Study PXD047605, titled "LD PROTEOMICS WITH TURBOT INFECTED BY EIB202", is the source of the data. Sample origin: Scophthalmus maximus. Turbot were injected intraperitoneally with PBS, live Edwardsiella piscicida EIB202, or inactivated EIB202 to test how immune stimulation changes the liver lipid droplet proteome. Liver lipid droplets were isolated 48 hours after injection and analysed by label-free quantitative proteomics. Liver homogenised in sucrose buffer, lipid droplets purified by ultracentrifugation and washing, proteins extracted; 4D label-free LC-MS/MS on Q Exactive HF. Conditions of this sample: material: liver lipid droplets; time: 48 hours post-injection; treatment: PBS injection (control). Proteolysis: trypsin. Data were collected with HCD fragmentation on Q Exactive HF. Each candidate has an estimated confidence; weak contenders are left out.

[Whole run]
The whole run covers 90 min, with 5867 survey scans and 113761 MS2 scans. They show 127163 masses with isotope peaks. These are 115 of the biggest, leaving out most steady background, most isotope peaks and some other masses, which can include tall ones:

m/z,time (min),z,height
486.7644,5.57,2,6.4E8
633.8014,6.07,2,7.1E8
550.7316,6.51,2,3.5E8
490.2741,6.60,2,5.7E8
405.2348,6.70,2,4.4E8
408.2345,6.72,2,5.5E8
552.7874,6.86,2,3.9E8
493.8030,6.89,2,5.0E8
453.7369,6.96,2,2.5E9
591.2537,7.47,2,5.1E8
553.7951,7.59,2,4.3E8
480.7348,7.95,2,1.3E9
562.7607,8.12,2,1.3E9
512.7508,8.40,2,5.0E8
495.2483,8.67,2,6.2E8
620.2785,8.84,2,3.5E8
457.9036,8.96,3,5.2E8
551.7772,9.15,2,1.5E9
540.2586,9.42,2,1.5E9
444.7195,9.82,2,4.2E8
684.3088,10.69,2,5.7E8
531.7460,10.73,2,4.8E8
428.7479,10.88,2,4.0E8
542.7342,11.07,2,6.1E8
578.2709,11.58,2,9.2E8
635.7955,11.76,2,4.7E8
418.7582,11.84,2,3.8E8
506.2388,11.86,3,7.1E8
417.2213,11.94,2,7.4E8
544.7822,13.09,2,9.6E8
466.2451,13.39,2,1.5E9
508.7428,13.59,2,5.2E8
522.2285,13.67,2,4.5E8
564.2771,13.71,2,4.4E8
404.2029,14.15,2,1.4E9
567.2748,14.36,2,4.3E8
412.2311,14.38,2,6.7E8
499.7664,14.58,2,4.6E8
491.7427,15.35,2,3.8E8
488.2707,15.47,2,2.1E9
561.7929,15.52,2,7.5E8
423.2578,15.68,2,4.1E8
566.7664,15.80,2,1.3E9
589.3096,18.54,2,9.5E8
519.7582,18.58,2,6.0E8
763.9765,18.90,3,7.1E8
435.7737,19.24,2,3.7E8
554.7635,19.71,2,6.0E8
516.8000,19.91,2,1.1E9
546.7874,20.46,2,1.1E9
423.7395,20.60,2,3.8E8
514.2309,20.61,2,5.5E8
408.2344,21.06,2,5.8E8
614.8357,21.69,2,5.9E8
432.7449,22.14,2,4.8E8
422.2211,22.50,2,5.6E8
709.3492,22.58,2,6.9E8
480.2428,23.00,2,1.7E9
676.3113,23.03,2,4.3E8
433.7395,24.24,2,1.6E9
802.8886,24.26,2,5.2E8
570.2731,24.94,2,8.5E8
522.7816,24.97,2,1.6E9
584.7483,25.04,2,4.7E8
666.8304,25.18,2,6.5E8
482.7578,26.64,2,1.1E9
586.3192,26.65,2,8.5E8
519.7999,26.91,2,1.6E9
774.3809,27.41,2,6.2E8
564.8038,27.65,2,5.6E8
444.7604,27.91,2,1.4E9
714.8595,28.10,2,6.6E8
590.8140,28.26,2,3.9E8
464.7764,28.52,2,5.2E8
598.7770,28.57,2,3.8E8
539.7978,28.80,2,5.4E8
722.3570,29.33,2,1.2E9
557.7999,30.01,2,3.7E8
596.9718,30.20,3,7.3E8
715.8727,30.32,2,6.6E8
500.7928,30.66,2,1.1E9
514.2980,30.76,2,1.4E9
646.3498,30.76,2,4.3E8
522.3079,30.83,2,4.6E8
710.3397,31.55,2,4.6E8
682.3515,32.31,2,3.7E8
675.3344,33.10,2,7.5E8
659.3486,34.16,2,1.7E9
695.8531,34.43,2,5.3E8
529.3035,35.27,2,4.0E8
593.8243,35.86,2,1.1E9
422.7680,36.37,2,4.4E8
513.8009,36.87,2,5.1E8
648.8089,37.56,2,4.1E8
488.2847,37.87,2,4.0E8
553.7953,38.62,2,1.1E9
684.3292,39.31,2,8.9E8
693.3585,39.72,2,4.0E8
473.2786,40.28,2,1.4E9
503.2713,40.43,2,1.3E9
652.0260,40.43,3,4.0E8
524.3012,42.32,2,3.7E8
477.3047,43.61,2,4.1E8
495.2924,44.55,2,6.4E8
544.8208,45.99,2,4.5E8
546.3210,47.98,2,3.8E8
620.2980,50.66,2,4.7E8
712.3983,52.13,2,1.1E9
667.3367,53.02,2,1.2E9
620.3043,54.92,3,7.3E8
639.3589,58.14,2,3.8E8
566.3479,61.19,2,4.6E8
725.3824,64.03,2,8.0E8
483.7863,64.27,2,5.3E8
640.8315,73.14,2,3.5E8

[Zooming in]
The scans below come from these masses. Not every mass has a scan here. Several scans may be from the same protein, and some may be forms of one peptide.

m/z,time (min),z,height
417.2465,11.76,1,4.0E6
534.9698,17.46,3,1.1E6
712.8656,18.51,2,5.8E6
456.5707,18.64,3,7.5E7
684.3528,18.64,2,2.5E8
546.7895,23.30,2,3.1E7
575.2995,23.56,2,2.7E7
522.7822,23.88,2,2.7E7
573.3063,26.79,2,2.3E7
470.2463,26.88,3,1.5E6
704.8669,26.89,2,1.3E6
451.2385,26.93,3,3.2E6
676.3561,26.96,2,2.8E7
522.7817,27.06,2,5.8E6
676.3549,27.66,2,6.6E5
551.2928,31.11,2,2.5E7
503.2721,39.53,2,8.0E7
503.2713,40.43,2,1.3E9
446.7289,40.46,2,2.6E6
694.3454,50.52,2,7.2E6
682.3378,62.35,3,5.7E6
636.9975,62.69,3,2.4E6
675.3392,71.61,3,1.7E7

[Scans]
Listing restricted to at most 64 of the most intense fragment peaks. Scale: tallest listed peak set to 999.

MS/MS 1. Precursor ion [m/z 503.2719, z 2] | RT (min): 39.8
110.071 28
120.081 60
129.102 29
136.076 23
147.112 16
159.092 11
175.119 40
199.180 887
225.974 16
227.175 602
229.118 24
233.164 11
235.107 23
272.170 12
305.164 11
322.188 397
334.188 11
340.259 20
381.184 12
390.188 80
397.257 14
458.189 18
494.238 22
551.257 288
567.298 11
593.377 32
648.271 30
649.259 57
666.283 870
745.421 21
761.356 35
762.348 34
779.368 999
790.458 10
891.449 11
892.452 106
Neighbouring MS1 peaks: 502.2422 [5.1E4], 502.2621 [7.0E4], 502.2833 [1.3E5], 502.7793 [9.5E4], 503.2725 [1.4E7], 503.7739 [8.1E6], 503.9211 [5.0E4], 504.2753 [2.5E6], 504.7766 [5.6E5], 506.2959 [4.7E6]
Explained peaks:
- 175.119: y(1)
- 322.188: y(2)
- 494.238: y(4)
- 551.257: y(5)
- 666.283: y(6)
- 779.368: y(7)
- 390.188: y(7)^2
- 892.452: y(8)
- 227.175: b(2)
- 340.259: b(3)
- 305.164: y(2)-NH3
- 648.271: y(6)-H2O
- 649.259: y(6)-NH3
- 761.356: y(7)-H2O
- 762.348: y(7)-NH3
- 381.184: y(7)-H2O^2
- 199.180: a(2)
- 229.118: internal LD
- 120.081: Imm-F
Best candidate: LLLDGGDFR
Conf.: 99%
From: Putative keratin type I cytoskeletal 18-like isoform 2 (SMAX5B_002699, A0A2U9C280)

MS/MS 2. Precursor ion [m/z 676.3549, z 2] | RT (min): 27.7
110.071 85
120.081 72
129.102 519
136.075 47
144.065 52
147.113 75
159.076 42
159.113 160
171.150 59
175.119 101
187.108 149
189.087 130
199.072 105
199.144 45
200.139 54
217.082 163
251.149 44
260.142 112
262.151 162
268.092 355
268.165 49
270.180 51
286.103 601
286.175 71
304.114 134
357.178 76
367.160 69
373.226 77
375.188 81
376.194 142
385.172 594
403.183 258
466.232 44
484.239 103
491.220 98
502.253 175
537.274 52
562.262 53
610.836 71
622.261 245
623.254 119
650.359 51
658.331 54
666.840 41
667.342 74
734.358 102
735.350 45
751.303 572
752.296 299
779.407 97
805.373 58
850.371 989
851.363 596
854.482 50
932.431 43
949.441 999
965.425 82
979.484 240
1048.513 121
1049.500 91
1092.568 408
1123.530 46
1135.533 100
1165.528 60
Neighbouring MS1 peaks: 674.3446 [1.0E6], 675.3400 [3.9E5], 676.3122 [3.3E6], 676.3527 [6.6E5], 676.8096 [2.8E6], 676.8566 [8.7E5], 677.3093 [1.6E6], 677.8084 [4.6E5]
Explained peaks:
- 175.119: y(1)
- 537.274: y(4)
- 650.359: y(5)
- 779.407: y(6)
- 979.484: y(8)
- 1092.568: y(9)
- 610.836: y(10)^2
- 260.142: b(2)
- 373.226: b(3)
- 667.342: parent-H2O^2
- 136.075: Imm-Y
Best candidate: MKLEAEIAQYR
Conf.: 90%
From: Putative keratin type I cytoskeletal 18-like isoform 2 (SMAX5B_002699, A0A2U9C280)
Probable co-eluting peptide: DTSVVVEMDNSR (2+, m/z 676.31): b(2) 217.082, y(2) 262.151, b(3) 304.114, y(3) 376.194, b(4) 403.183, y(4) 491.220, b(5) 502.253, y(5) 622.261, y(6) 751.303, y(7) 850.371, y(8) 949.441, y(9) 1048.513, y(10) 1135.533

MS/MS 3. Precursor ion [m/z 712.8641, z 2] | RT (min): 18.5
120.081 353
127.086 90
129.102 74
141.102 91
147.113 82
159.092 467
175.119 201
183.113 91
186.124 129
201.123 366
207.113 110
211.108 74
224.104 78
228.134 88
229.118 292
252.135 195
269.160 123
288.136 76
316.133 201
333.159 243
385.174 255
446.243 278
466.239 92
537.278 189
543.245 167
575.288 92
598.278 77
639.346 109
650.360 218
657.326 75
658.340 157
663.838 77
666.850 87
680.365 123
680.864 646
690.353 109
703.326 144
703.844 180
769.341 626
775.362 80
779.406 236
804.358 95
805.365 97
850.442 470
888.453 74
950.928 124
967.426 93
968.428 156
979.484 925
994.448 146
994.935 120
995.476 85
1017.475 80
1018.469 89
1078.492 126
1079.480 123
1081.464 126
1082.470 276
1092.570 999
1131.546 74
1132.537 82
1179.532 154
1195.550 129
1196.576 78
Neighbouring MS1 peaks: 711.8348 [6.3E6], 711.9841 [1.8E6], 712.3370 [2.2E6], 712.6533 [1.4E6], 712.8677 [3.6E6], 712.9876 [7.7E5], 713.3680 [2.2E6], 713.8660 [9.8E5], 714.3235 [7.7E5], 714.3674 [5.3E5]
Against scan 2, this peptide measures about 73.02 Da heavier. Shared peaks include scan 2's y(1), y(4), y(5), y(6), y(8) and y(9). Moved by the same mass: scan 2's b(2) to 333.159, b(3) to 446.243.
Explained peaks:
- 175.119: y(1)
- 466.239: y(3)
- 537.278: y(4)
- 650.360: y(5)
- 779.406: y(6)
- 850.442: y(7)
- 979.484: y(8)
- 1092.570: y(9)
- 639.346: y(10)^2
- 333.159: b(2)
- 446.243: b(3)
- 575.288: b(4)
- 775.362: b(6)
- 888.453: b(7)
- 269.160: b(2)-CH4SO
- 316.133: b(2)-NH3
- 680.864: parent-CH4SO^2
Best candidate: M[Oxidation]K[Carbamidomethyl]LEAEIAQYR
Conf.: 60%
Could also be: [Carbamidomethyl]-M[Oxidation]KLEAEIAQYR (15%); anything else (25%)
The doubt is over which residue is modified.
From: Putative keratin type I cytoskeletal 18-like isoform 2 (SMAX5B_002699, A0A2U9C280), if the peptide is right

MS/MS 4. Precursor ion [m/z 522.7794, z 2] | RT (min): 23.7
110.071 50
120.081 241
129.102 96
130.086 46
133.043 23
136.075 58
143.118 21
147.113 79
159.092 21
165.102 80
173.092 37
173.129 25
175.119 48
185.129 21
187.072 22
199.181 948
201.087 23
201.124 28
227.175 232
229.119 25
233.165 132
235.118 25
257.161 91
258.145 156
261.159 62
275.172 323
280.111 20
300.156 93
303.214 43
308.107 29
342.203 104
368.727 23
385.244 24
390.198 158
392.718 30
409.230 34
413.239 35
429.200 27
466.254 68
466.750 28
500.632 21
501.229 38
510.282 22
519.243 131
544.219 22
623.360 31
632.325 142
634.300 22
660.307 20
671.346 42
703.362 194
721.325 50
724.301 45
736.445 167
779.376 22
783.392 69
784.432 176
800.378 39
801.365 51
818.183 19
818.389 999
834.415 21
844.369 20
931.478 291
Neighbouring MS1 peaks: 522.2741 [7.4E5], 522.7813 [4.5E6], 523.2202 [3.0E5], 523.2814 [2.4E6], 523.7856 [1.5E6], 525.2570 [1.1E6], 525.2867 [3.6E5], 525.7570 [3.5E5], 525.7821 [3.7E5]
Explained peaks:
- 147.113: y(1)
- 275.172: y(2)
- 390.198: y(3)
- 519.243: y(4)
- 632.325: y(5)
- 703.362: y(6)
- 818.389: y(7)
- 931.478: y(8)
- 227.175: b(2)
- 342.203: b(3)
- 413.239: b(4)
- 129.102: y(1)-H2O
- 130.086: y(1)-NH3
- 257.161: y(2)-H2O
- 258.145: y(2)-NH3
- 501.229: y(4)-H2O
- 800.378: y(7)-H2O
- 801.365: y(7)-NH3
- 199.181: a(2)
- 385.244: a(4)
- 185.129: internal AL
- 187.072: internal DA
- 201.124: internal LD-CO
- 229.119: internal LD
- 300.156: internal LDA
- 429.200: internal DALE
Best candidate: LLDALEDQK
Conf.: 90%
From: Putative keratin type I cytoskeletal 18-like isoform 2 (SMAX5B_002699, A0A2U9C280)

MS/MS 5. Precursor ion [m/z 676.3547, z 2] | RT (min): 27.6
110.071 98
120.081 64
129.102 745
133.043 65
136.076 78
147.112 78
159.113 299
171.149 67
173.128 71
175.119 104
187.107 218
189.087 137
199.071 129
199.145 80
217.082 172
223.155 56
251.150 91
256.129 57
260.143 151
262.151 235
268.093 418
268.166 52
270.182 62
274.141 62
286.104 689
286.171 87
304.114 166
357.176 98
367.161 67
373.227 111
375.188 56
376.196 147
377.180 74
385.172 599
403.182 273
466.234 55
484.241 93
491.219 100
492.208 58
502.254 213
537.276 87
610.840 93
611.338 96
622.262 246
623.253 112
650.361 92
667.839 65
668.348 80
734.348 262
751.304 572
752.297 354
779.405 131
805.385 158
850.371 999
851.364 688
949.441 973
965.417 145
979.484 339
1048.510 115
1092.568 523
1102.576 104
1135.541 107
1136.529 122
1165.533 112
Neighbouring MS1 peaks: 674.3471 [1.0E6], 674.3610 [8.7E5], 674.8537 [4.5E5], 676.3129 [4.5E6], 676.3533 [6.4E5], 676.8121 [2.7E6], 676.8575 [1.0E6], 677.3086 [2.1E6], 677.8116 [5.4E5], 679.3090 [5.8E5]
The same precursor as scan 2 and at about the same time. Shared peaks include scan 2's b(3), y(1), y(4), y(5), y(6), y(8), y(9) and y(10)^2.
Explained peaks:
- 175.119: y(1)
- 537.276: y(4)
- 650.361: y(5)
- 779.405: y(6)
- 979.484: y(8)
- 1092.568: y(9)
- 610.840: y(10)^2
- 260.143: b(2)
- 373.227: b(3)
- 667.839: parent-NH3^2
- 136.076: Imm-Y
- 611.338: y(10)^2 isotope
Best candidate: MKLEAEIAQYR
Conf.: 90%
From: Putative keratin type I cytoskeletal 18-like isoform 2 (SMAX5B_002699, A0A2U9C280)
Probable co-eluting peptide: DTSVVVEMDNSR (2+, m/z 676.31): b(2) 217.082, y(2) 262.151, b(3) 304.114, y(3) 376.196, b(4) 403.182, y(4) 491.219, b(5) 502.254, y(5) 622.262, y(6) 751.304, y(7) 850.371, y(8) 949.441, y(9) 1048.510, y(10) 1135.541

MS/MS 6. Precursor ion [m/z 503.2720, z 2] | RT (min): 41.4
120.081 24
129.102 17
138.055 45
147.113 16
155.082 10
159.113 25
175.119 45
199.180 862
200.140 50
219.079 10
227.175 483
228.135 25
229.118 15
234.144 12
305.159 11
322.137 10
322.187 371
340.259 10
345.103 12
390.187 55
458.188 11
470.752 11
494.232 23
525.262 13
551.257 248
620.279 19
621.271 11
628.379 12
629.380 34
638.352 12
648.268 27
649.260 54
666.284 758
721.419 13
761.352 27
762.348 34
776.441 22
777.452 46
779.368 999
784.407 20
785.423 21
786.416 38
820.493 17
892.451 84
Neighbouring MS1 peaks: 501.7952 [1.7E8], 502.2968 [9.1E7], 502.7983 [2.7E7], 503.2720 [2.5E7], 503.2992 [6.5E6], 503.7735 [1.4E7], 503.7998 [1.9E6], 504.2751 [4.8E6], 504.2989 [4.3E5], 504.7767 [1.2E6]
Same precursor as scan 1, but 2 min later. The peaks in common include scan 1's y(1), y(2), y(4), y(5), y(6), y(7), y(7)^2 and y(8).
Explained peaks:
- 175.119: y(1)
- 322.187: y(2)
- 494.232: y(4)
- 551.257: y(5)
- 666.284: y(6)
- 779.368: y(7)
- 390.187: y(7)^2
- 892.451: y(8)
- 227.175: b(2)
- 340.259: b(3)
- 305.159: y(2)-NH3
- 648.268: y(6)-H2O
- 649.260: y(6)-NH3
- 761.352: y(7)-H2O
- 762.348: y(7)-NH3
- 199.180: a(2)
- 229.118: internal LD
- 345.103: internal DGGD
- 120.081: Imm-F
Best candidate: LLLDGGDFR
Conf.: 99%
From: Putative keratin type I cytoskeletal 18-like isoform 2 (SMAX5B_002699, A0A2U9C280)

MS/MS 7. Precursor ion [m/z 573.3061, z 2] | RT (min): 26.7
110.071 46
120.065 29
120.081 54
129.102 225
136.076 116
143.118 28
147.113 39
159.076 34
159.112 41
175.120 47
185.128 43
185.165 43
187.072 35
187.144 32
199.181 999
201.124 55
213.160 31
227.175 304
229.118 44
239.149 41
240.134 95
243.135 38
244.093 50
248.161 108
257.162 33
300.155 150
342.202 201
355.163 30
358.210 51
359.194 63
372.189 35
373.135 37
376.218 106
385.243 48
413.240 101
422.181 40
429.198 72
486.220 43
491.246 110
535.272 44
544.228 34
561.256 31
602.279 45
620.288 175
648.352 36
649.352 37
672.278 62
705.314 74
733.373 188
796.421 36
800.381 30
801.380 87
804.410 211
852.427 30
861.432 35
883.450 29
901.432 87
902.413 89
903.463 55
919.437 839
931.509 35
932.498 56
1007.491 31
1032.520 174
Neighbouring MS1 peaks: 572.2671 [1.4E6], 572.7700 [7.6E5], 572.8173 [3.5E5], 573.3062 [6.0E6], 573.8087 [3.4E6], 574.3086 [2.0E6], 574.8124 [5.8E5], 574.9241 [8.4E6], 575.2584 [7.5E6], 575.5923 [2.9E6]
Against scan 4, the neutral mass is about 101.05 Da heavier. The peaks in common include that scan's b(2), b(3) and b(4). Moved by the same mass: scan 4's y(1) to 248.161 (y(2) here), y(2) to 376.218 (y(3) here), y(3) to 491.246 (y(4) here), y(4) to 620.288 (y(5) here), y(5) to 733.373 (y(6) here).
Explained peaks:
- 120.065: y(1)
- 248.161: y(2)
- 376.218: y(3)
- 491.246: y(4)
- 620.288: y(5)
- 733.373: y(6)
- 804.410: y(7)
- 919.437: y(8)
- 1032.520: y(9)
- 227.175: b(2)
- 342.202: b(3)
- 413.240: b(4)
- 358.210: y(3)-H2O
- 359.194: y(3)-NH3
- 602.279: y(5)-H2O
- 901.432: y(8)-H2O
- 902.413: y(8)-NH3
- 199.181: a(2)
- 385.243: a(4)
- 159.076: internal DA-CO
- 185.128: internal AL
- 187.072: internal DA
- 201.124: internal LD-CO
- 229.118: internal LD
- 243.135: internal LE
- 244.093: internal DQ
- 257.162: internal QK
- 300.155: internal LDA
- 372.189: internal DQK
- 373.135: internal EDQ
- 429.198: internal DALE
- 486.220: internal LEDQ
Best candidate: LLDALEDQKT
Conf.: 99%
From: Putative keratin type I cytoskeletal 18-like isoform 2 (SMAX5B_002699, A0A2U9C280)

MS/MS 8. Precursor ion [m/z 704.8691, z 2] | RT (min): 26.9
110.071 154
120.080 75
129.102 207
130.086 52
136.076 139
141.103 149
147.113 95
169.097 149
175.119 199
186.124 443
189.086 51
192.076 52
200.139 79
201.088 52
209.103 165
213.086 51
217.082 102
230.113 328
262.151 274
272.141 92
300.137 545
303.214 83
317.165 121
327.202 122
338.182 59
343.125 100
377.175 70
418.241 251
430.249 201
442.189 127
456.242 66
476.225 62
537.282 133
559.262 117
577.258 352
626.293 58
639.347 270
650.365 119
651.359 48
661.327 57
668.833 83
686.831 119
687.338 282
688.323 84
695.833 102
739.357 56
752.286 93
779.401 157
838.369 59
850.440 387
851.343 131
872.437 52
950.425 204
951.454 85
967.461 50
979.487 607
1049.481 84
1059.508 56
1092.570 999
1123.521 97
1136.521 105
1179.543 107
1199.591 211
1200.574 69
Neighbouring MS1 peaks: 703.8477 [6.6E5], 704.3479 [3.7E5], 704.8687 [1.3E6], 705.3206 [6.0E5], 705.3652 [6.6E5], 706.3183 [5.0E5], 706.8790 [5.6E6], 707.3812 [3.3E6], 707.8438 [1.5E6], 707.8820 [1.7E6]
Compared with scan 2, the neutral mass is about 57.03 Da heavier. Shared peaks include scan 2's y(1), y(4), y(5), y(6), y(8) and y(9). Shifted by that mass, divided by the ion's charge: scan 2's b(2) to 317.165, b(3) to 430.249, y(10)^2 to 639.347.
Explained peaks:
- 175.119: y(1)
- 338.182: y(2)
- 537.282: y(4)
- 650.365: y(5)
- 779.401: y(6)
- 850.440: y(7)
- 979.487: y(8)
- 1092.570: y(9)
- 639.347: y(10)^2
- 317.165: b(2)
- 430.249: b(3)
- 300.137: b(2)-NH3
- 136.076: Imm-Y
Best candidate: MK[Carbamidomethyl]LEAEIAQYR
Conf.: 55%
Could also be: [Carbamidomethyl]-MKLEAEIAQYR (20%); anything else (25%)
The doubt is over which residue is modified.
From: Putative keratin type I cytoskeletal 18-like isoform 2 (SMAX5B_002699, A0A2U9C280), if the peptide is right

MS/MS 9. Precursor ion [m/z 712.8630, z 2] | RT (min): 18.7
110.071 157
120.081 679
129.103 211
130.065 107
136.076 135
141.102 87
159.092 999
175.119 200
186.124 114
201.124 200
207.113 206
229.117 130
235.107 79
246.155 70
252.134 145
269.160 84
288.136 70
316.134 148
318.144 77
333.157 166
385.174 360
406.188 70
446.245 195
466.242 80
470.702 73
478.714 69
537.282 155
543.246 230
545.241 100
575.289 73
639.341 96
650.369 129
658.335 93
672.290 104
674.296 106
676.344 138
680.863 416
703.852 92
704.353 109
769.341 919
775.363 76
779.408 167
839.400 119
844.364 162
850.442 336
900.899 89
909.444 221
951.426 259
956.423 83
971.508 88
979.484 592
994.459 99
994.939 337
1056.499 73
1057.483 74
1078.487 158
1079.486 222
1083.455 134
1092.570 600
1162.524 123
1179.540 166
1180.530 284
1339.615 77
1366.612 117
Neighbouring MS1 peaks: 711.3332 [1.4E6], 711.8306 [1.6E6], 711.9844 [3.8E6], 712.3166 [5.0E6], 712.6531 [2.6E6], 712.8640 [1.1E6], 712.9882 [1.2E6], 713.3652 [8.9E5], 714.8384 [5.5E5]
Explained peaks:
- 175.119: y(1)
- 466.242: y(3)
- 537.282: y(4)
- 650.369: y(5)
- 779.408: y(6)
- 850.442: y(7)
- 979.484: y(8)
- 1092.570: y(9)
- 639.341: y(10)^2
- 333.157: b(2)
- 446.245: b(3)
- 575.289: b(4)
- 775.363: b(6)
- 269.160: b(2)-CH4SO
- 316.134: b(2)-NH3
- 680.863: parent-CH4SO^2
- 703.852: parent-H2O^2
- 704.353: parent-NH3^2
- 136.076: Imm-Y
Best candidate: M[Oxidation]K[Carbamidomethyl]LEAEIAQYR
Conf.: 45%
Could also be: [Carbamidomethyl]-M[Oxidation]KLEAEIAQYR (30%); anything else (25%)
The doubt is over which residue is modified.
From: Putative keratin type I cytoskeletal 18-like isoform 2 (SMAX5B_002699, A0A2U9C280), if the peptide is right

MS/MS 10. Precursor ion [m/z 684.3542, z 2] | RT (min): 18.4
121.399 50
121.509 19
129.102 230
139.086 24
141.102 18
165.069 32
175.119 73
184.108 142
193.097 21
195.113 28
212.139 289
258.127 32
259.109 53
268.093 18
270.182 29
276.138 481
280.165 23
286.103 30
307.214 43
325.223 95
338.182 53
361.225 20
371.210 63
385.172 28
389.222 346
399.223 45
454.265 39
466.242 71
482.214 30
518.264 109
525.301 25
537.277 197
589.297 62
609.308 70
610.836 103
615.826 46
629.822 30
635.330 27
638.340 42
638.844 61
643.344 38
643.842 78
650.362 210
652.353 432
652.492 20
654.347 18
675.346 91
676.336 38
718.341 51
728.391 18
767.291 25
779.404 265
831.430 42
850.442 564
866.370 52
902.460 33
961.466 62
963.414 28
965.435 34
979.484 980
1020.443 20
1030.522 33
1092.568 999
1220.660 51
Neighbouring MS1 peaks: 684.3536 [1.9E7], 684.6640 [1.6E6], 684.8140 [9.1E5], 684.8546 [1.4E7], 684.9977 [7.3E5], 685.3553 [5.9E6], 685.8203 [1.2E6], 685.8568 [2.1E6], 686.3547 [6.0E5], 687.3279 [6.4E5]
Compared with scan 2, this peptide measures about 16.00 Da heavier. Shared peaks include that scan's y(1), y(4), y(5), y(6), y(8), y(9) and y(10)^2. Shifted by that mass: that scan's b(2) to 276.138, b(3) to 389.222.
Explained peaks:
- 175.119: y(1)
- 338.182: y(2)
- 466.242: y(3)
- 537.277: y(4)
- 650.362: y(5)
- 779.404: y(6)
- 850.442: y(7)
- 979.484: y(8)
- 1092.568: y(9)
- 1220.660: y(10)
- 610.836: y(10)^2
- 276.138: b(2)
- 389.222: b(3)
- 518.264: b(4)
- 589.297: b(5)
- 718.341: b(6)
- 831.430: b(7)
- 902.460: b(8)
- 1030.522: b(9)
- 961.466: y(8)-H2O
- 212.139: b(2)-CH4SO
- 258.127: b(2)-H2O
- 259.109: b(2)-NH3
- 325.223: b(3)-CH4SO
- 371.210: b(3)-H2O
- 454.265: b(4)-CH4SO
- 525.301: b(5)-CH4SO
- 654.347: b(6)-CH4SO
- 361.225: a(3)
- 652.353: parent-CH4SO^2
- 675.346: parent-H2O^2
Best candidate: M[Oxidation]KLEAEIAQYR
Conf.: 99%
From: Putative keratin type I cytoskeletal 18-like isoform 2 (SMAX5B_002699, A0A2U9C280)

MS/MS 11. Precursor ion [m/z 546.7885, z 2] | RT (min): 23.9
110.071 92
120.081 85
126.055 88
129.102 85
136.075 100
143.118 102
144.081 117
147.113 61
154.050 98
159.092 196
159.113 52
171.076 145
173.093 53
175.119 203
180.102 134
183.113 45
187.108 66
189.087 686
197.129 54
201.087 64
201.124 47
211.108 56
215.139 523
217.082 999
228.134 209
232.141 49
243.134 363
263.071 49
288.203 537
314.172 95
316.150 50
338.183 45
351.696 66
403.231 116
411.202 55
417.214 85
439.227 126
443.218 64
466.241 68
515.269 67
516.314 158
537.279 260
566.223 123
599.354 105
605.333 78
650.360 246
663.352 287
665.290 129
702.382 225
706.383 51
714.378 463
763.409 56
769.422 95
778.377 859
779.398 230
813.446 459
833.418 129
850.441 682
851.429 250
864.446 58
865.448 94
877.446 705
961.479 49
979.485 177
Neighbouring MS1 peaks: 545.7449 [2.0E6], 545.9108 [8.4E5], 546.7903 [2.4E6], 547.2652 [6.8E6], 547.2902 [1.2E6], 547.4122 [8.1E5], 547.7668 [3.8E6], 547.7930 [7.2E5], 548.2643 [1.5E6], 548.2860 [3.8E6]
Against scan 5, the neutral mass is about 259.13 Da lighter. The peaks in common include scan 5's y(1), y(4), y(5), y(6) and y(8).
Explained peaks:
- 175.119: y(1)
- 338.183: y(2)
- 466.241: y(3)
- 537.279: y(4)
- 650.360: y(5)
- 779.398: y(6)
- 850.441: y(7)
- 979.485: y(8)
- 243.134: b(2)
- 314.172: b(3)
- 443.218: b(4)
- 833.418: y(7)-NH3
- 417.214: y(7)-NH3^2
- 961.479: y(8)-H2O
- 215.139: a(2)
- 136.075: Imm-Y
Best candidate: LEAEIAQYR
Conf.: 99%
From: Putative keratin type I cytoskeletal 18-like isoform 2 (SMAX5B_002699, A0A2U9C280)
Probable co-eluting peptide: SEVDM[Oxidation]LDIR (2+, m/z 547.26): b(2) 217.082, y(2) 288.203, b(3) 316.150, y(3) 403.231, y(4) 516.314, y(5) 663.352, y(6) 778.377, y(7) 877.446

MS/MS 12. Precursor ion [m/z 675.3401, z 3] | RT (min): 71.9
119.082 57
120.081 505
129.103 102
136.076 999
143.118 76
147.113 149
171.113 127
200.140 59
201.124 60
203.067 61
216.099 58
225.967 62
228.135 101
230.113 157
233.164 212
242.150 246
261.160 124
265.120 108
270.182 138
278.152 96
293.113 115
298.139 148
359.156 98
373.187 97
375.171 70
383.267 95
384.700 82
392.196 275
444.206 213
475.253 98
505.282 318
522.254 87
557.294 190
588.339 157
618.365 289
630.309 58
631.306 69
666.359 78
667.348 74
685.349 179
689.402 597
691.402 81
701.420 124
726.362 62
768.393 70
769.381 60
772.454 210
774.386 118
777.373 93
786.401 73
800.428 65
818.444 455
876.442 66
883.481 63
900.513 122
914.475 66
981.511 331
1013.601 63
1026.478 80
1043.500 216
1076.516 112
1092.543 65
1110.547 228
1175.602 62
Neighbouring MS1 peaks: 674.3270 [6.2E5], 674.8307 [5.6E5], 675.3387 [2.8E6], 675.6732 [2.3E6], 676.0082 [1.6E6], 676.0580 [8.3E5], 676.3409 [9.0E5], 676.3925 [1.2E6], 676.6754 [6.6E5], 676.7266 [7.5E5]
Explained peaks:
- 147.113: y(1)
- 278.152: y(2)
- 392.196: y(3)
- 505.282: y(4)
- 618.365: y(5)
- 689.402: y(6)
- 818.444: y(7)
- 981.511: y(8)
- 1110.547: y(9)
- 203.067: b(2)
- 444.206: b(4)
- 557.294: b(5)
- 685.349: b(6)
- 786.401: b(7)
- 1043.500: b(9)
- 129.103: y(1)-H2O
- 375.171: y(3)-NH3
- 800.428: y(7)-H2O
- 1092.543: y(9)-H2O
- 298.139: b(3)-H2O
- 667.348: b(6)-H2O
- 768.393: b(7)-H2O
- 769.381: b(7)-NH3
- 1026.478: b(9)-NH3
- 200.140: internal LN-CO
- 201.124: internal SI
- 228.135: internal LN
- 230.113: internal QT
- 242.150: internal IQ
- 265.120: internal EY-CO
- 293.113: internal EY
- 359.156: internal TQE
- 136.076: Imm-Y
Best candidate: N[Deamidated]SIQLQTQEYEALLNMK
Conf.: 98%
From: Putative keratin type I cytoskeletal 18-like isoform 2 (SMAX5B_002699, A0A2U9C280)

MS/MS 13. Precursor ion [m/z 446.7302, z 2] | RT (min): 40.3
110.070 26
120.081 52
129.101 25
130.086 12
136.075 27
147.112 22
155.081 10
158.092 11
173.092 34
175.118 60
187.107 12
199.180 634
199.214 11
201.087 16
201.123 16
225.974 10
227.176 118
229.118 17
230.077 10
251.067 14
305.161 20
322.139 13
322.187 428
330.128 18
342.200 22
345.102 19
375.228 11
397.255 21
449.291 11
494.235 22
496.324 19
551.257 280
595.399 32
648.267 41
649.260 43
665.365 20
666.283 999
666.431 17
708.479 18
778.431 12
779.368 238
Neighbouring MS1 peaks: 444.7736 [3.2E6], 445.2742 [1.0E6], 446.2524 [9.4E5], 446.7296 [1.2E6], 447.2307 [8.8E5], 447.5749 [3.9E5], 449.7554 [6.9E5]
Relative to scan 1, the neutral mass is about 113.08 Da lighter. The peaks in common include that scan's b(2), y(1), y(2), y(4), y(5), y(6) and y(7).
Explained peaks:
- 175.118: y(1)
- 322.187: y(2)
- 494.235: y(4)
- 551.257: y(5)
- 666.283: y(6)
- 779.368: y(7)
- 227.176: b(2)
- 342.200: b(3)
- 158.092: y(1)-NH3
- 305.161: y(2)-NH3
- 648.267: y(6)-H2O
- 649.260: y(6)-NH3
- 199.180: a(2)
- 201.123: internal LD-CO
- 229.118: internal LD
- 230.077: internal DGG
- 345.102: internal DGGD
- 120.081: Imm-F
Best candidate: LLDGGDFR
Conf.: 99%
From: Putative keratin type I cytoskeletal 18-like isoform 2 (SMAX5B_002699, A0A2U9C280)

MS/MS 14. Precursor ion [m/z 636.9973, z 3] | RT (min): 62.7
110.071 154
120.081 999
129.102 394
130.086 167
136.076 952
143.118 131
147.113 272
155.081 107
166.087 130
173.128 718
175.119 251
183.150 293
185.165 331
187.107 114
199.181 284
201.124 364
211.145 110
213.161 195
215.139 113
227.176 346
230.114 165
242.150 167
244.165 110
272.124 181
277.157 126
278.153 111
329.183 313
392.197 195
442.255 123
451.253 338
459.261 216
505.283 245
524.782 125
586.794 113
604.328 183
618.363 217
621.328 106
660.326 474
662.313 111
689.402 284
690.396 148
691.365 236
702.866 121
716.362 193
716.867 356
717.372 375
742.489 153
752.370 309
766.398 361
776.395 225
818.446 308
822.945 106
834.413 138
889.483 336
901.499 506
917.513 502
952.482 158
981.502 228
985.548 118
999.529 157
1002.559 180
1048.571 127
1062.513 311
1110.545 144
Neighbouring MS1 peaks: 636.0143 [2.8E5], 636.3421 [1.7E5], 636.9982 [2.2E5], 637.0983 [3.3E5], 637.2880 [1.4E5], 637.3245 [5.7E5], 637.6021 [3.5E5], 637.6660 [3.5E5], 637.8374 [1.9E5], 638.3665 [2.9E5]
Against scan 12, the neutral mass is about 115.03 Da lighter. The peaks in common include that scan's y(2), y(3), y(4), y(5), y(6), y(7), y(8) and y(9). Shifted by that mass: scan 12's b(4) to 329.183 (b(3) here).
Explained peaks:
- 147.113: y(1)
- 278.153: y(2)
- 392.197: y(3)
- 505.283: y(4)
- 618.363: y(5)
- 689.402: y(6)
- 818.446: y(7)
- 981.502: y(8)
- 1110.545: y(9)
- 201.124: b(2)
- 329.183: b(3)
- 129.102: y(1)-H2O
- 130.086: y(1)-NH3
- 173.128: a(2)
- 136.076: Imm-Y
Best candidate: SIQLQTQEYEALLNMK
Conf.: 99%
From: Putative keratin type I cytoskeletal 18-like isoform 2 (SMAX5B_002699, A0A2U9C280)

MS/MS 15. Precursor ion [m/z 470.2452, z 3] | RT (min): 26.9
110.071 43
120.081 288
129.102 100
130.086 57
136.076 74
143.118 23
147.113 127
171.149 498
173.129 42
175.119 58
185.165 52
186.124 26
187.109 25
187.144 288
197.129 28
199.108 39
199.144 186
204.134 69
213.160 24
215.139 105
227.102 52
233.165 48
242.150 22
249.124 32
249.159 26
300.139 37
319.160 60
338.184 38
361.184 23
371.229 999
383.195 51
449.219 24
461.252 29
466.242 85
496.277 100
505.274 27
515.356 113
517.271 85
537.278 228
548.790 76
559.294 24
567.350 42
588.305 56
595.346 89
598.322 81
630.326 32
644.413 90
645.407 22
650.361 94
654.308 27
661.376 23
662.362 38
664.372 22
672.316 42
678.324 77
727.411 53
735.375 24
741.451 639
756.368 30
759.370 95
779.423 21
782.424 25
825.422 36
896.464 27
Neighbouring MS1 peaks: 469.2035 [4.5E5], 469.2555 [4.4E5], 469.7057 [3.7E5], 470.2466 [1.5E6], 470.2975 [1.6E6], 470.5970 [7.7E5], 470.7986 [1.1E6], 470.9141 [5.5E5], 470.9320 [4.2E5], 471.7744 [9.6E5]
Explained peaks:
- 175.119: y(1)
- 338.184: y(2)
- 466.242: y(3)
- 537.278: y(4)
- 650.361: y(5)
- 559.294: b(4)
- 630.326: b(5)
- 759.370: b(6)
- 449.219: y(3)-NH3
- 300.139: b(2)-NH3
- 136.076: Imm-Y
Best candidate: [Carbamidomethyl]-MKLEAEIAQYR
Conf.: 30%
Could also be: MK[Carbamidomethyl]LEAEIAQYR (5%); anything else (65%)
The doubt is over which residue is modified.
From: Putative keratin type I cytoskeletal 18-like isoform 2 (SMAX5B_002699, A0A2U9C280), if the peptide is right

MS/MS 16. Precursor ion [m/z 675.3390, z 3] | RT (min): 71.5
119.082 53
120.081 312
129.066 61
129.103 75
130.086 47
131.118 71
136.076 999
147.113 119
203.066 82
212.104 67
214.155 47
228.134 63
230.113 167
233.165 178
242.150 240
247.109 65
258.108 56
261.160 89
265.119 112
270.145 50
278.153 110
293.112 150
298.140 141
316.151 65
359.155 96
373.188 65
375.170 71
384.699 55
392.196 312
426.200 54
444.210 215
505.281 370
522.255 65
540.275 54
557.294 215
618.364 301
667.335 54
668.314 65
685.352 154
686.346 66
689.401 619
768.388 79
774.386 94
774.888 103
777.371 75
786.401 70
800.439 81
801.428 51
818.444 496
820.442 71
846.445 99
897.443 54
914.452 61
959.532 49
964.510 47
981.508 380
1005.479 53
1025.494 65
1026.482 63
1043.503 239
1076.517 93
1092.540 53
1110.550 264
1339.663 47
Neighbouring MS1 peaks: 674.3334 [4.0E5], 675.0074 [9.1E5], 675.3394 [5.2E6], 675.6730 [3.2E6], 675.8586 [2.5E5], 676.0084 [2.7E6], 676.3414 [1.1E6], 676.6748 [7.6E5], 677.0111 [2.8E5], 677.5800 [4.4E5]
Same precursor as scan 12 and at about the same time. Shared peaks include scan 12's y(2), y(3), y(4), y(5), y(6), y(7), y(8) and y(9).
Explained peaks:
- 147.113: y(1)
- 278.153: y(2)
- 392.196: y(3)
- 505.281: y(4)
- 618.364: y(5)
- 689.401: y(6)
- 818.444: y(7)
- 981.508: y(8)
- 1110.550: y(9)
- 1339.663: y(11)
- 203.066: b(2)
- 316.151: b(3)
- 444.210: b(4)
- 557.294: b(5)
- 685.352: b(6)
- 786.401: b(7)
- 914.452: b(8)
- 1043.503: b(9)
- 129.103: y(1)-H2O
- 130.086: y(1)-NH3
- 375.170: y(3)-NH3
- 800.439: y(7)-H2O
- 1092.540: y(9)-H2O
- 298.140: b(3)-H2O
- 426.200: b(4)-H2O
- 667.335: b(6)-H2O
- 768.388: b(7)-H2O
- 1025.494: b(9)-H2O
- 1026.482: b(9)-NH3
- 212.104: internal QT-H2O
- 214.155: internal IQ-CO
- 228.134: internal LN
- 230.113: internal QT
- 242.150: internal IQ
- 258.108: internal QE
- 265.119: internal EY-CO
- 293.112: internal EY
- 359.155: internal TQE
- 136.076: Imm-Y
Best candidate: N[Deamidated]SIQLQTQEYEALLNMK
Conf.: 99%
From: Putative keratin type I cytoskeletal 18-like isoform 2 (SMAX5B_002699, A0A2U9C280)

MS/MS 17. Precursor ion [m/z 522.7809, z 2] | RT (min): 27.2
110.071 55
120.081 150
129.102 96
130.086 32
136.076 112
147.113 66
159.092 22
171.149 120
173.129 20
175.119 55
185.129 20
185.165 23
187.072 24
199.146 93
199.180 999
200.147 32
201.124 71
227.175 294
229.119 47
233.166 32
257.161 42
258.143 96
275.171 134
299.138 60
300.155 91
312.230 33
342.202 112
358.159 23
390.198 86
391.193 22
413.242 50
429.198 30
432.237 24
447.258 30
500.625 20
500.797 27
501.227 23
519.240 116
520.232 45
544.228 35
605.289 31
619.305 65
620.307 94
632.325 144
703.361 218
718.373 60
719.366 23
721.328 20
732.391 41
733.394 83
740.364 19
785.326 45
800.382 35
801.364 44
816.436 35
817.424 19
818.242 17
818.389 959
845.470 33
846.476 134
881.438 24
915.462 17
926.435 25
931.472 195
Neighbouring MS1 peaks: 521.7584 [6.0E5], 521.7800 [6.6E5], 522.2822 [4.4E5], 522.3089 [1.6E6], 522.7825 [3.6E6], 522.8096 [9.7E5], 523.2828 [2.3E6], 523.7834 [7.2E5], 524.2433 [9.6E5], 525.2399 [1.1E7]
Same precursor as scan 4, but 4 min later. Recurring here: that scan's y(1), y(2), y(3), y(4), y(5), y(6), y(7) and y(8).
Explained peaks:
- 147.113: y(1)
- 275.171: y(2)
- 390.198: y(3)
- 519.240: y(4)
- 632.325: y(5)
- 703.361: y(6)
- 818.389: y(7)
- 931.472: y(8)
- 227.175: b(2)
- 342.202: b(3)
- 413.242: b(4)
- 129.102: y(1)-H2O
- 130.086: y(1)-NH3
- 257.161: y(2)-H2O
- 258.143: y(2)-NH3
- 501.227: y(4)-H2O
- 800.382: y(7)-H2O
- 801.364: y(7)-NH3
- 199.180: a(2)
- 185.129: internal AL
- 187.072: internal DA
- 201.124: internal LD-CO
- 229.119: internal LD
- 300.155: internal LDA
- 358.159: internal LED
- 429.198: internal DALE
Best candidate: LLDALEDQK
Conf.: 99%
From: Putative keratin type I cytoskeletal 18-like isoform 2 (SMAX5B_002699, A0A2U9C280)

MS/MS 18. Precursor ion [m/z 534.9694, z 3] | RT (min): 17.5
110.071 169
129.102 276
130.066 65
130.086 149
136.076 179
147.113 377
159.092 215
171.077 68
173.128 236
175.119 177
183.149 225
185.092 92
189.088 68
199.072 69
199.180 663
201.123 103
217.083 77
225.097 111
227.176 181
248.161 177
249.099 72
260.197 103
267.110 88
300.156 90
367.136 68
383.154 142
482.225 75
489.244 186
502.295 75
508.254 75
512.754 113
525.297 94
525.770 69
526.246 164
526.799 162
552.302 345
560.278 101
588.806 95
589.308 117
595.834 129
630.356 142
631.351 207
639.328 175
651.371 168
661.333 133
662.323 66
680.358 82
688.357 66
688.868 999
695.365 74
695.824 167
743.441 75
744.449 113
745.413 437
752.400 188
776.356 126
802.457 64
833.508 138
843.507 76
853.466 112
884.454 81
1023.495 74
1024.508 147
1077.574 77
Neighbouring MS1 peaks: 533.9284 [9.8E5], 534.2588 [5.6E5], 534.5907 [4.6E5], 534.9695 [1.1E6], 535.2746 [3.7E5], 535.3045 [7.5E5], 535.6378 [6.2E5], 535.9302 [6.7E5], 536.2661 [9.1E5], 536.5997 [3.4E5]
Relative to scan 7, the neutral mass is about 457.29 Da heavier. Recurring here: scan 7's b(2). Moved by the same mass: scan 7's y(3) to 833.508 (y(7) here), y(5) to 1077.574 (y(9) here).
Explained peaks:
- 147.113: y(1)
- 248.161: y(2)
- 833.508: y(7)
- 1077.574: y(9)
- 595.834: y(10)^2
- 631.351: y(11)^2
- 688.868: y(12)^2
- 745.413: y(13)^2
- 227.176: b(2)
- 129.102: y(1)-H2O
- 130.086: y(1)-NH3
- 680.358: y(12)-NH3^2
- 199.180: a(2)
- 300.156: internal LDA
Best candidate: LLDALEDQ[Deamidated]KTVKTK
Conf.: 95%
From: Putative keratin type I cytoskeletal 18-like isoform 2 (SMAX5B_002699, A0A2U9C280)

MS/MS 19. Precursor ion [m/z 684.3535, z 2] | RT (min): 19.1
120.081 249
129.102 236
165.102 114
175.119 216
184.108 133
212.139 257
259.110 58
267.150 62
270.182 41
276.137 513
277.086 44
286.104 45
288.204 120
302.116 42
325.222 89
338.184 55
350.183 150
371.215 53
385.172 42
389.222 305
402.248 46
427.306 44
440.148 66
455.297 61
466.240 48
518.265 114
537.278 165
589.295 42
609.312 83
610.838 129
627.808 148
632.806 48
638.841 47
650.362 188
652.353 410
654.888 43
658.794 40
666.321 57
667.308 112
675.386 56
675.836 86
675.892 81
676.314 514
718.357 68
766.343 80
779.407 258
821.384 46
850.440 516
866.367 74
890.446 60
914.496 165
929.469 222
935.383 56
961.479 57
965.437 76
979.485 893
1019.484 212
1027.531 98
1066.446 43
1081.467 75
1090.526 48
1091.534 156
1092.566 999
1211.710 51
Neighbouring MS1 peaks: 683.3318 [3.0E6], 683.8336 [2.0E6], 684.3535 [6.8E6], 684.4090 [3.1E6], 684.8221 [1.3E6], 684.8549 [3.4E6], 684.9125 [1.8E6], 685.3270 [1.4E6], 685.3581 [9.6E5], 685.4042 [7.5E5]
The same precursor as scan 10. Recurring here: that scan's y(3), y(4), y(5), y(6), y(7), y(8), y(9) and y(10)^2.
Explained peaks:
- 175.119: y(1)
- 338.184: y(2)
- 466.240: y(3)
- 537.278: y(4)
- 650.362: y(5)
- 779.407: y(6)
- 850.440: y(7)
- 979.485: y(8)
- 1092.566: y(9)
- 610.838: y(10)^2
- 276.137: b(2)
- 389.222: b(3)
- 518.265: b(4)
- 589.295: b(5)
- 961.479: y(8)-H2O
- 212.139: b(2)-CH4SO
- 259.110: b(2)-NH3
- 325.222: b(3)-CH4SO
- 371.215: b(3)-H2O
- 652.353: parent-CH4SO^2
- 675.836: parent-NH3^2
Best candidate: M[Oxidation]KLEAEIAQYR
Conf.: 99%
From: Putative keratin type I cytoskeletal 18-like isoform 2 (SMAX5B_002699, A0A2U9C280)

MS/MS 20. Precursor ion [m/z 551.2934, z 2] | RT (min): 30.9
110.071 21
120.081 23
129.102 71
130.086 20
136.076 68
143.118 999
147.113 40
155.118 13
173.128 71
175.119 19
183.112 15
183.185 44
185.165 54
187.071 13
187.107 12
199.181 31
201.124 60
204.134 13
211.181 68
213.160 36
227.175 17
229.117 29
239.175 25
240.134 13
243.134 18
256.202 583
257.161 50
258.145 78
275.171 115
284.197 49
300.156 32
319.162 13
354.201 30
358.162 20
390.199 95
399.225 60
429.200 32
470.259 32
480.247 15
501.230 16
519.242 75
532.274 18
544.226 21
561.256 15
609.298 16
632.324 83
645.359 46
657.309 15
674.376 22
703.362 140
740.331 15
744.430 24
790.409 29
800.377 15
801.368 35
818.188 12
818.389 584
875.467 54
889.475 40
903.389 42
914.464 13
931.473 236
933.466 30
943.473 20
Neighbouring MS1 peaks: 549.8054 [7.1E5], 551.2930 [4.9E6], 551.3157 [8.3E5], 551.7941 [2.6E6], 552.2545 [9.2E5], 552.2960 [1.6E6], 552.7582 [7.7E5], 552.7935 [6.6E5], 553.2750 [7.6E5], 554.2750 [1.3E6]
Against scan 17, this peptide measures about 57.03 Da heavier. Shared peaks include that scan's y(1), y(2), y(3), y(4), y(5), y(6), y(7) and y(8). Shifted by that mass: scan 17's b(2) to 284.197, b(3) to 399.225, b(4) to 470.259.
Explained peaks:
- 147.113: y(1)
- 275.171: y(2)
- 390.199: y(3)
- 519.242: y(4)
- 632.324: y(5)
- 703.362: y(6)
- 818.389: y(7)
- 931.473: y(8)
- 284.197: b(2)
- 399.225: b(3)
- 470.259: b(4)
- 129.102: y(1)-H2O
- 130.086: y(1)-NH3
- 257.161: y(2)-H2O
- 258.145: y(2)-NH3
- 501.230: y(4)-H2O
- 800.377: y(7)-H2O
- 801.368: y(7)-NH3
- 143.118: a(1)
- 256.202: a(2)
- 187.071: internal DA
- 201.124: internal LD-CO
- 229.117: internal LD
- 243.134: internal LE
- 300.156: internal LDA
- 358.162: internal LED
- 429.200: internal DALE
Best candidate: [Carbamidomethyl]-LLDALEDQK
Conf.: 85%
Could also be: anything else (15%)
From: Putative keratin type I cytoskeletal 18-like isoform 2 (SMAX5B_002699, A0A2U9C280)

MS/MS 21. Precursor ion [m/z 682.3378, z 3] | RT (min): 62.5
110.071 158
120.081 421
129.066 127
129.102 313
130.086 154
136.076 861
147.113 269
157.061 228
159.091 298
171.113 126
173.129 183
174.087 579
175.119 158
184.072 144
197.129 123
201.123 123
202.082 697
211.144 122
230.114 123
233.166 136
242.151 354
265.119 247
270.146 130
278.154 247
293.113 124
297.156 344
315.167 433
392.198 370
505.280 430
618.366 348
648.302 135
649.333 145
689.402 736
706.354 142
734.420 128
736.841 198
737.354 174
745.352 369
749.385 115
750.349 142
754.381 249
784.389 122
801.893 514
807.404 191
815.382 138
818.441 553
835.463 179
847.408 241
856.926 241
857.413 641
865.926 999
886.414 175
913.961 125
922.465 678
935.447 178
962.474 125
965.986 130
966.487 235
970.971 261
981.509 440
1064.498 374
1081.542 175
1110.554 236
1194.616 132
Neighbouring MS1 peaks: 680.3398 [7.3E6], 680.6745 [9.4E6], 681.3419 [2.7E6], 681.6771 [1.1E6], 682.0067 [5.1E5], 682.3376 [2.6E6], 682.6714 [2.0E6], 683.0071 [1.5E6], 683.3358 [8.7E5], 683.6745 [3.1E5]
Explained peaks: nothing assigned
Best candidate: no reliable match

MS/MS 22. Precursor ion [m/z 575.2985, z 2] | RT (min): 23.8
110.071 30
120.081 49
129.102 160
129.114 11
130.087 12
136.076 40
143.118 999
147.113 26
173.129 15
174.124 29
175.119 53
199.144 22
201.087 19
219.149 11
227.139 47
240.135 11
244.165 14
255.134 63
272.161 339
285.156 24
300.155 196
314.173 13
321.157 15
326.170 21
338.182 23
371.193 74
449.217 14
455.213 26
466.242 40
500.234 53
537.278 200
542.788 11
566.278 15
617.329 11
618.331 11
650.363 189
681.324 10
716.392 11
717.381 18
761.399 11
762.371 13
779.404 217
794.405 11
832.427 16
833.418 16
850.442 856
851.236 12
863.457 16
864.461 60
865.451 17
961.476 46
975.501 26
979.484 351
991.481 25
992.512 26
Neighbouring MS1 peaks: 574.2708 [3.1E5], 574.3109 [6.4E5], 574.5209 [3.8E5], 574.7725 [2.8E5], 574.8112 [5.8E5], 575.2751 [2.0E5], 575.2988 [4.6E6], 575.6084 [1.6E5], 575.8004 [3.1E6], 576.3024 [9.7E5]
Compared with scan 11, this peptide measures about 57.02 Da heavier. The peaks in common include scan 11's y(1), y(2), y(3), y(4), y(5), y(6), y(7) and y(8). Shifted by that mass: that scan's b(2) to 300.155, b(3) to 371.193, b(4) to 500.234.
Explained peaks:
- 175.119: y(1)
- 338.182: y(2)
- 466.242: y(3)
- 537.278: y(4)
- 650.363: y(5)
- 779.404: y(6)
- 850.442: y(7)
- 979.484: y(8)
- 300.155: b(2)
- 371.193: b(3)
- 500.234: b(4)
- 321.157: y(2)-NH3
- 449.217: y(3)-NH3
- 761.399: y(6)-H2O
- 762.371: y(6)-NH3
- 832.427: y(7)-H2O
- 833.418: y(7)-NH3
- 961.476: y(8)-H2O
- 794.405: b(7)-H2O
- 143.118: a(1)
- 272.161: a(2)
- 201.087: internal EA
- 314.173: internal AEI
- 129.114: Imm-R
- 136.076: Imm-Y
Best candidate: [Carbamidomethyl]-LEAEIAQYR
Conf.: 80%
Could also be: anything else (20%)
From: Putative keratin type I cytoskeletal 18-like isoform 2 (SMAX5B_002699, A0A2U9C280), if the peptide is right

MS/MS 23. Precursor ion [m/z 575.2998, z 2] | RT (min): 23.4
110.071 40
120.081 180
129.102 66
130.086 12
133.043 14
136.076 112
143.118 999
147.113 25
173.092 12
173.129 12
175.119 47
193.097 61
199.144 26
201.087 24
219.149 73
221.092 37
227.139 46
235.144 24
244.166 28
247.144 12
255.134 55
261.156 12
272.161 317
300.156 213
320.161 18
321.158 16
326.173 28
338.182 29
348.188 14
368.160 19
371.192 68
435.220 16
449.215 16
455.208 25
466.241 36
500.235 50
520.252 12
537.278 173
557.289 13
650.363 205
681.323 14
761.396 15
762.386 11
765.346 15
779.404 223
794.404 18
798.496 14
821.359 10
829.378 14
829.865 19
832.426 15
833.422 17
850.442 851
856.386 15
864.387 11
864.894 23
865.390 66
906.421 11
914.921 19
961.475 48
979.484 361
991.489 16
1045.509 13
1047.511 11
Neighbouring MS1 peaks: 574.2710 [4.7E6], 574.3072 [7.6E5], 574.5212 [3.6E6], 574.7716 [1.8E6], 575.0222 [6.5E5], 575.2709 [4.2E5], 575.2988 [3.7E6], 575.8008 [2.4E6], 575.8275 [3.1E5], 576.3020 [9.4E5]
Against scan 11, the neutral mass is about 57.02 Da heavier. Recurring here: that scan's y(1), y(2), y(3), y(4), y(5), y(6), y(7) and y(8). Shifted by that mass: scan 11's b(2) to 300.156, b(3) to 371.192, b(4) to 500.235.
Explained peaks:
- 175.119: y(1)
- 338.182: y(2)
- 466.241: y(3)
- 537.278: y(4)
- 650.363: y(5)
- 779.404: y(6)
- 850.442: y(7)
- 979.484: y(8)
- 300.156: b(2)
- 371.192: b(3)
- 500.235: b(4)
- 321.158: y(2)-NH3
- 449.215: y(3)-NH3
- 520.252: y(4)-NH3
- 761.396: y(6)-H2O
- 832.426: y(7)-H2O
- 833.422: y(7)-NH3
- 961.475: y(8)-H2O
- 794.404: b(7)-H2O
- 143.118: a(1)
- 272.161: a(2)
- 173.092: internal EA-CO
- 201.087: internal EA
- 136.076: Imm-Y
Best candidate: [Carbamidomethyl]-LEAEIAQYR
Conf.: 85%
Could also be: anything else (15%)
From: Putative keratin type I cytoskeletal 18-like isoform 2 (SMAX5B_002699, A0A2U9C280)

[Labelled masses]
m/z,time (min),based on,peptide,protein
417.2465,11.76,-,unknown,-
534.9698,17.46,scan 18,LLDALEDQ[Deamidated]KTVKTK,Putative keratin type I cytoskeletal 18-like isoform 2 (A0A2U9C280)
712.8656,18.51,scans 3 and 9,M[Oxidation]K[Carbamidomethyl]LEAEIAQYR (uncertain),"Putative keratin type I cytoskeletal 18-like isoform 2 (A0A2U9C280), if the peptide is right"
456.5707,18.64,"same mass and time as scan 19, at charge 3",M[Oxidation]KLEAEIAQYR,Putative keratin type I cytoskeletal 18-like isoform 2 (A0A2U9C280)
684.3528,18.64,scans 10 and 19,M[Oxidation]KLEAEIAQYR,Putative keratin type I cytoskeletal 18-like isoform 2 (A0A2U9C280)
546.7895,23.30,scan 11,LEAEIAQYR,Putative keratin type I cytoskeletal 18-like isoform 2 (A0A2U9C280)
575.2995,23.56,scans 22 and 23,[Carbamidomethyl]-LEAEIAQYR,Putative keratin type I cytoskeletal 18-like isoform 2 (A0A2U9C280)
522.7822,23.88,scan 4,LLDALEDQK,Putative keratin type I cytoskeletal 18-like isoform 2 (A0A2U9C280)
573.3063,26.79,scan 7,LLDALEDQKT,Putative keratin type I cytoskeletal 18-like isoform 2 (A0A2U9C280)
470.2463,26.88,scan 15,[Carbamidomethyl]-MKLEAEIAQYR (only a guess),"Putative keratin type I cytoskeletal 18-like isoform 2 (A0A2U9C280), if the peptide is right"
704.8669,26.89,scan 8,MK[Carbamidomethyl]LEAEIAQYR (uncertain),"Putative keratin type I cytoskeletal 18-like isoform 2 (A0A2U9C280), if the peptide is right"
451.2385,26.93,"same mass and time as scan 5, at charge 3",MKLEAEIAQYR,Putative keratin type I cytoskeletal 18-like isoform 2 (A0A2U9C280)
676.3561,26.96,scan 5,MKLEAEIAQYR,Putative keratin type I cytoskeletal 18-like isoform 2 (A0A2U9C280)
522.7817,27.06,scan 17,LLDALEDQK,Putative keratin type I cytoskeletal 18-like isoform 2 (A0A2U9C280)
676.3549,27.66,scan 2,MKLEAEIAQYR,Putative keratin type I cytoskeletal 18-like isoform 2 (A0A2U9C280)
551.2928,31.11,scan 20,[Carbamidomethyl]-LLDALEDQK,Putative keratin type I cytoskeletal 18-like isoform 2 (A0A2U9C280)
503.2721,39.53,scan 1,LLLDGGDFR,Putative keratin type I cytoskeletal 18-like isoform 2 (A0A2U9C280)
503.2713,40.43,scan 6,LLLDGGDFR,Putative keratin type I cytoskeletal 18-like isoform 2 (A0A2U9C280)
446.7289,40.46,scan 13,LLDGGDFR,Putative keratin type I cytoskeletal 18-like isoform 2 (A0A2U9C280)
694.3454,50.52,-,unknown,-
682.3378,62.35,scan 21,unknown,-
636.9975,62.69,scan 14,SIQLQTQEYEALLNMK,Putative keratin type I cytoskeletal 18-like isoform 2 (A0A2U9C280)
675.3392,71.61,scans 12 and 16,N[Deamidated]SIQLQTQEYEALLNMK,Putative keratin type I cytoskeletal 18-like isoform 2 (A0A2U9C280)

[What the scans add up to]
- Scans 1, 2, 4, 5, 6, 7, 10, 11, 12, 13, 14, 16, 17, 18, 19, 20 and 23: 9 peptides of Putative keratin type I cytoskeletal 18-like isoform 2 (SMAX5B_002699, A0A2U9C280). These scans cover residues 362-412 of its 435 residues. Scans 3, 8, 9, 15 and 22 may belong here too.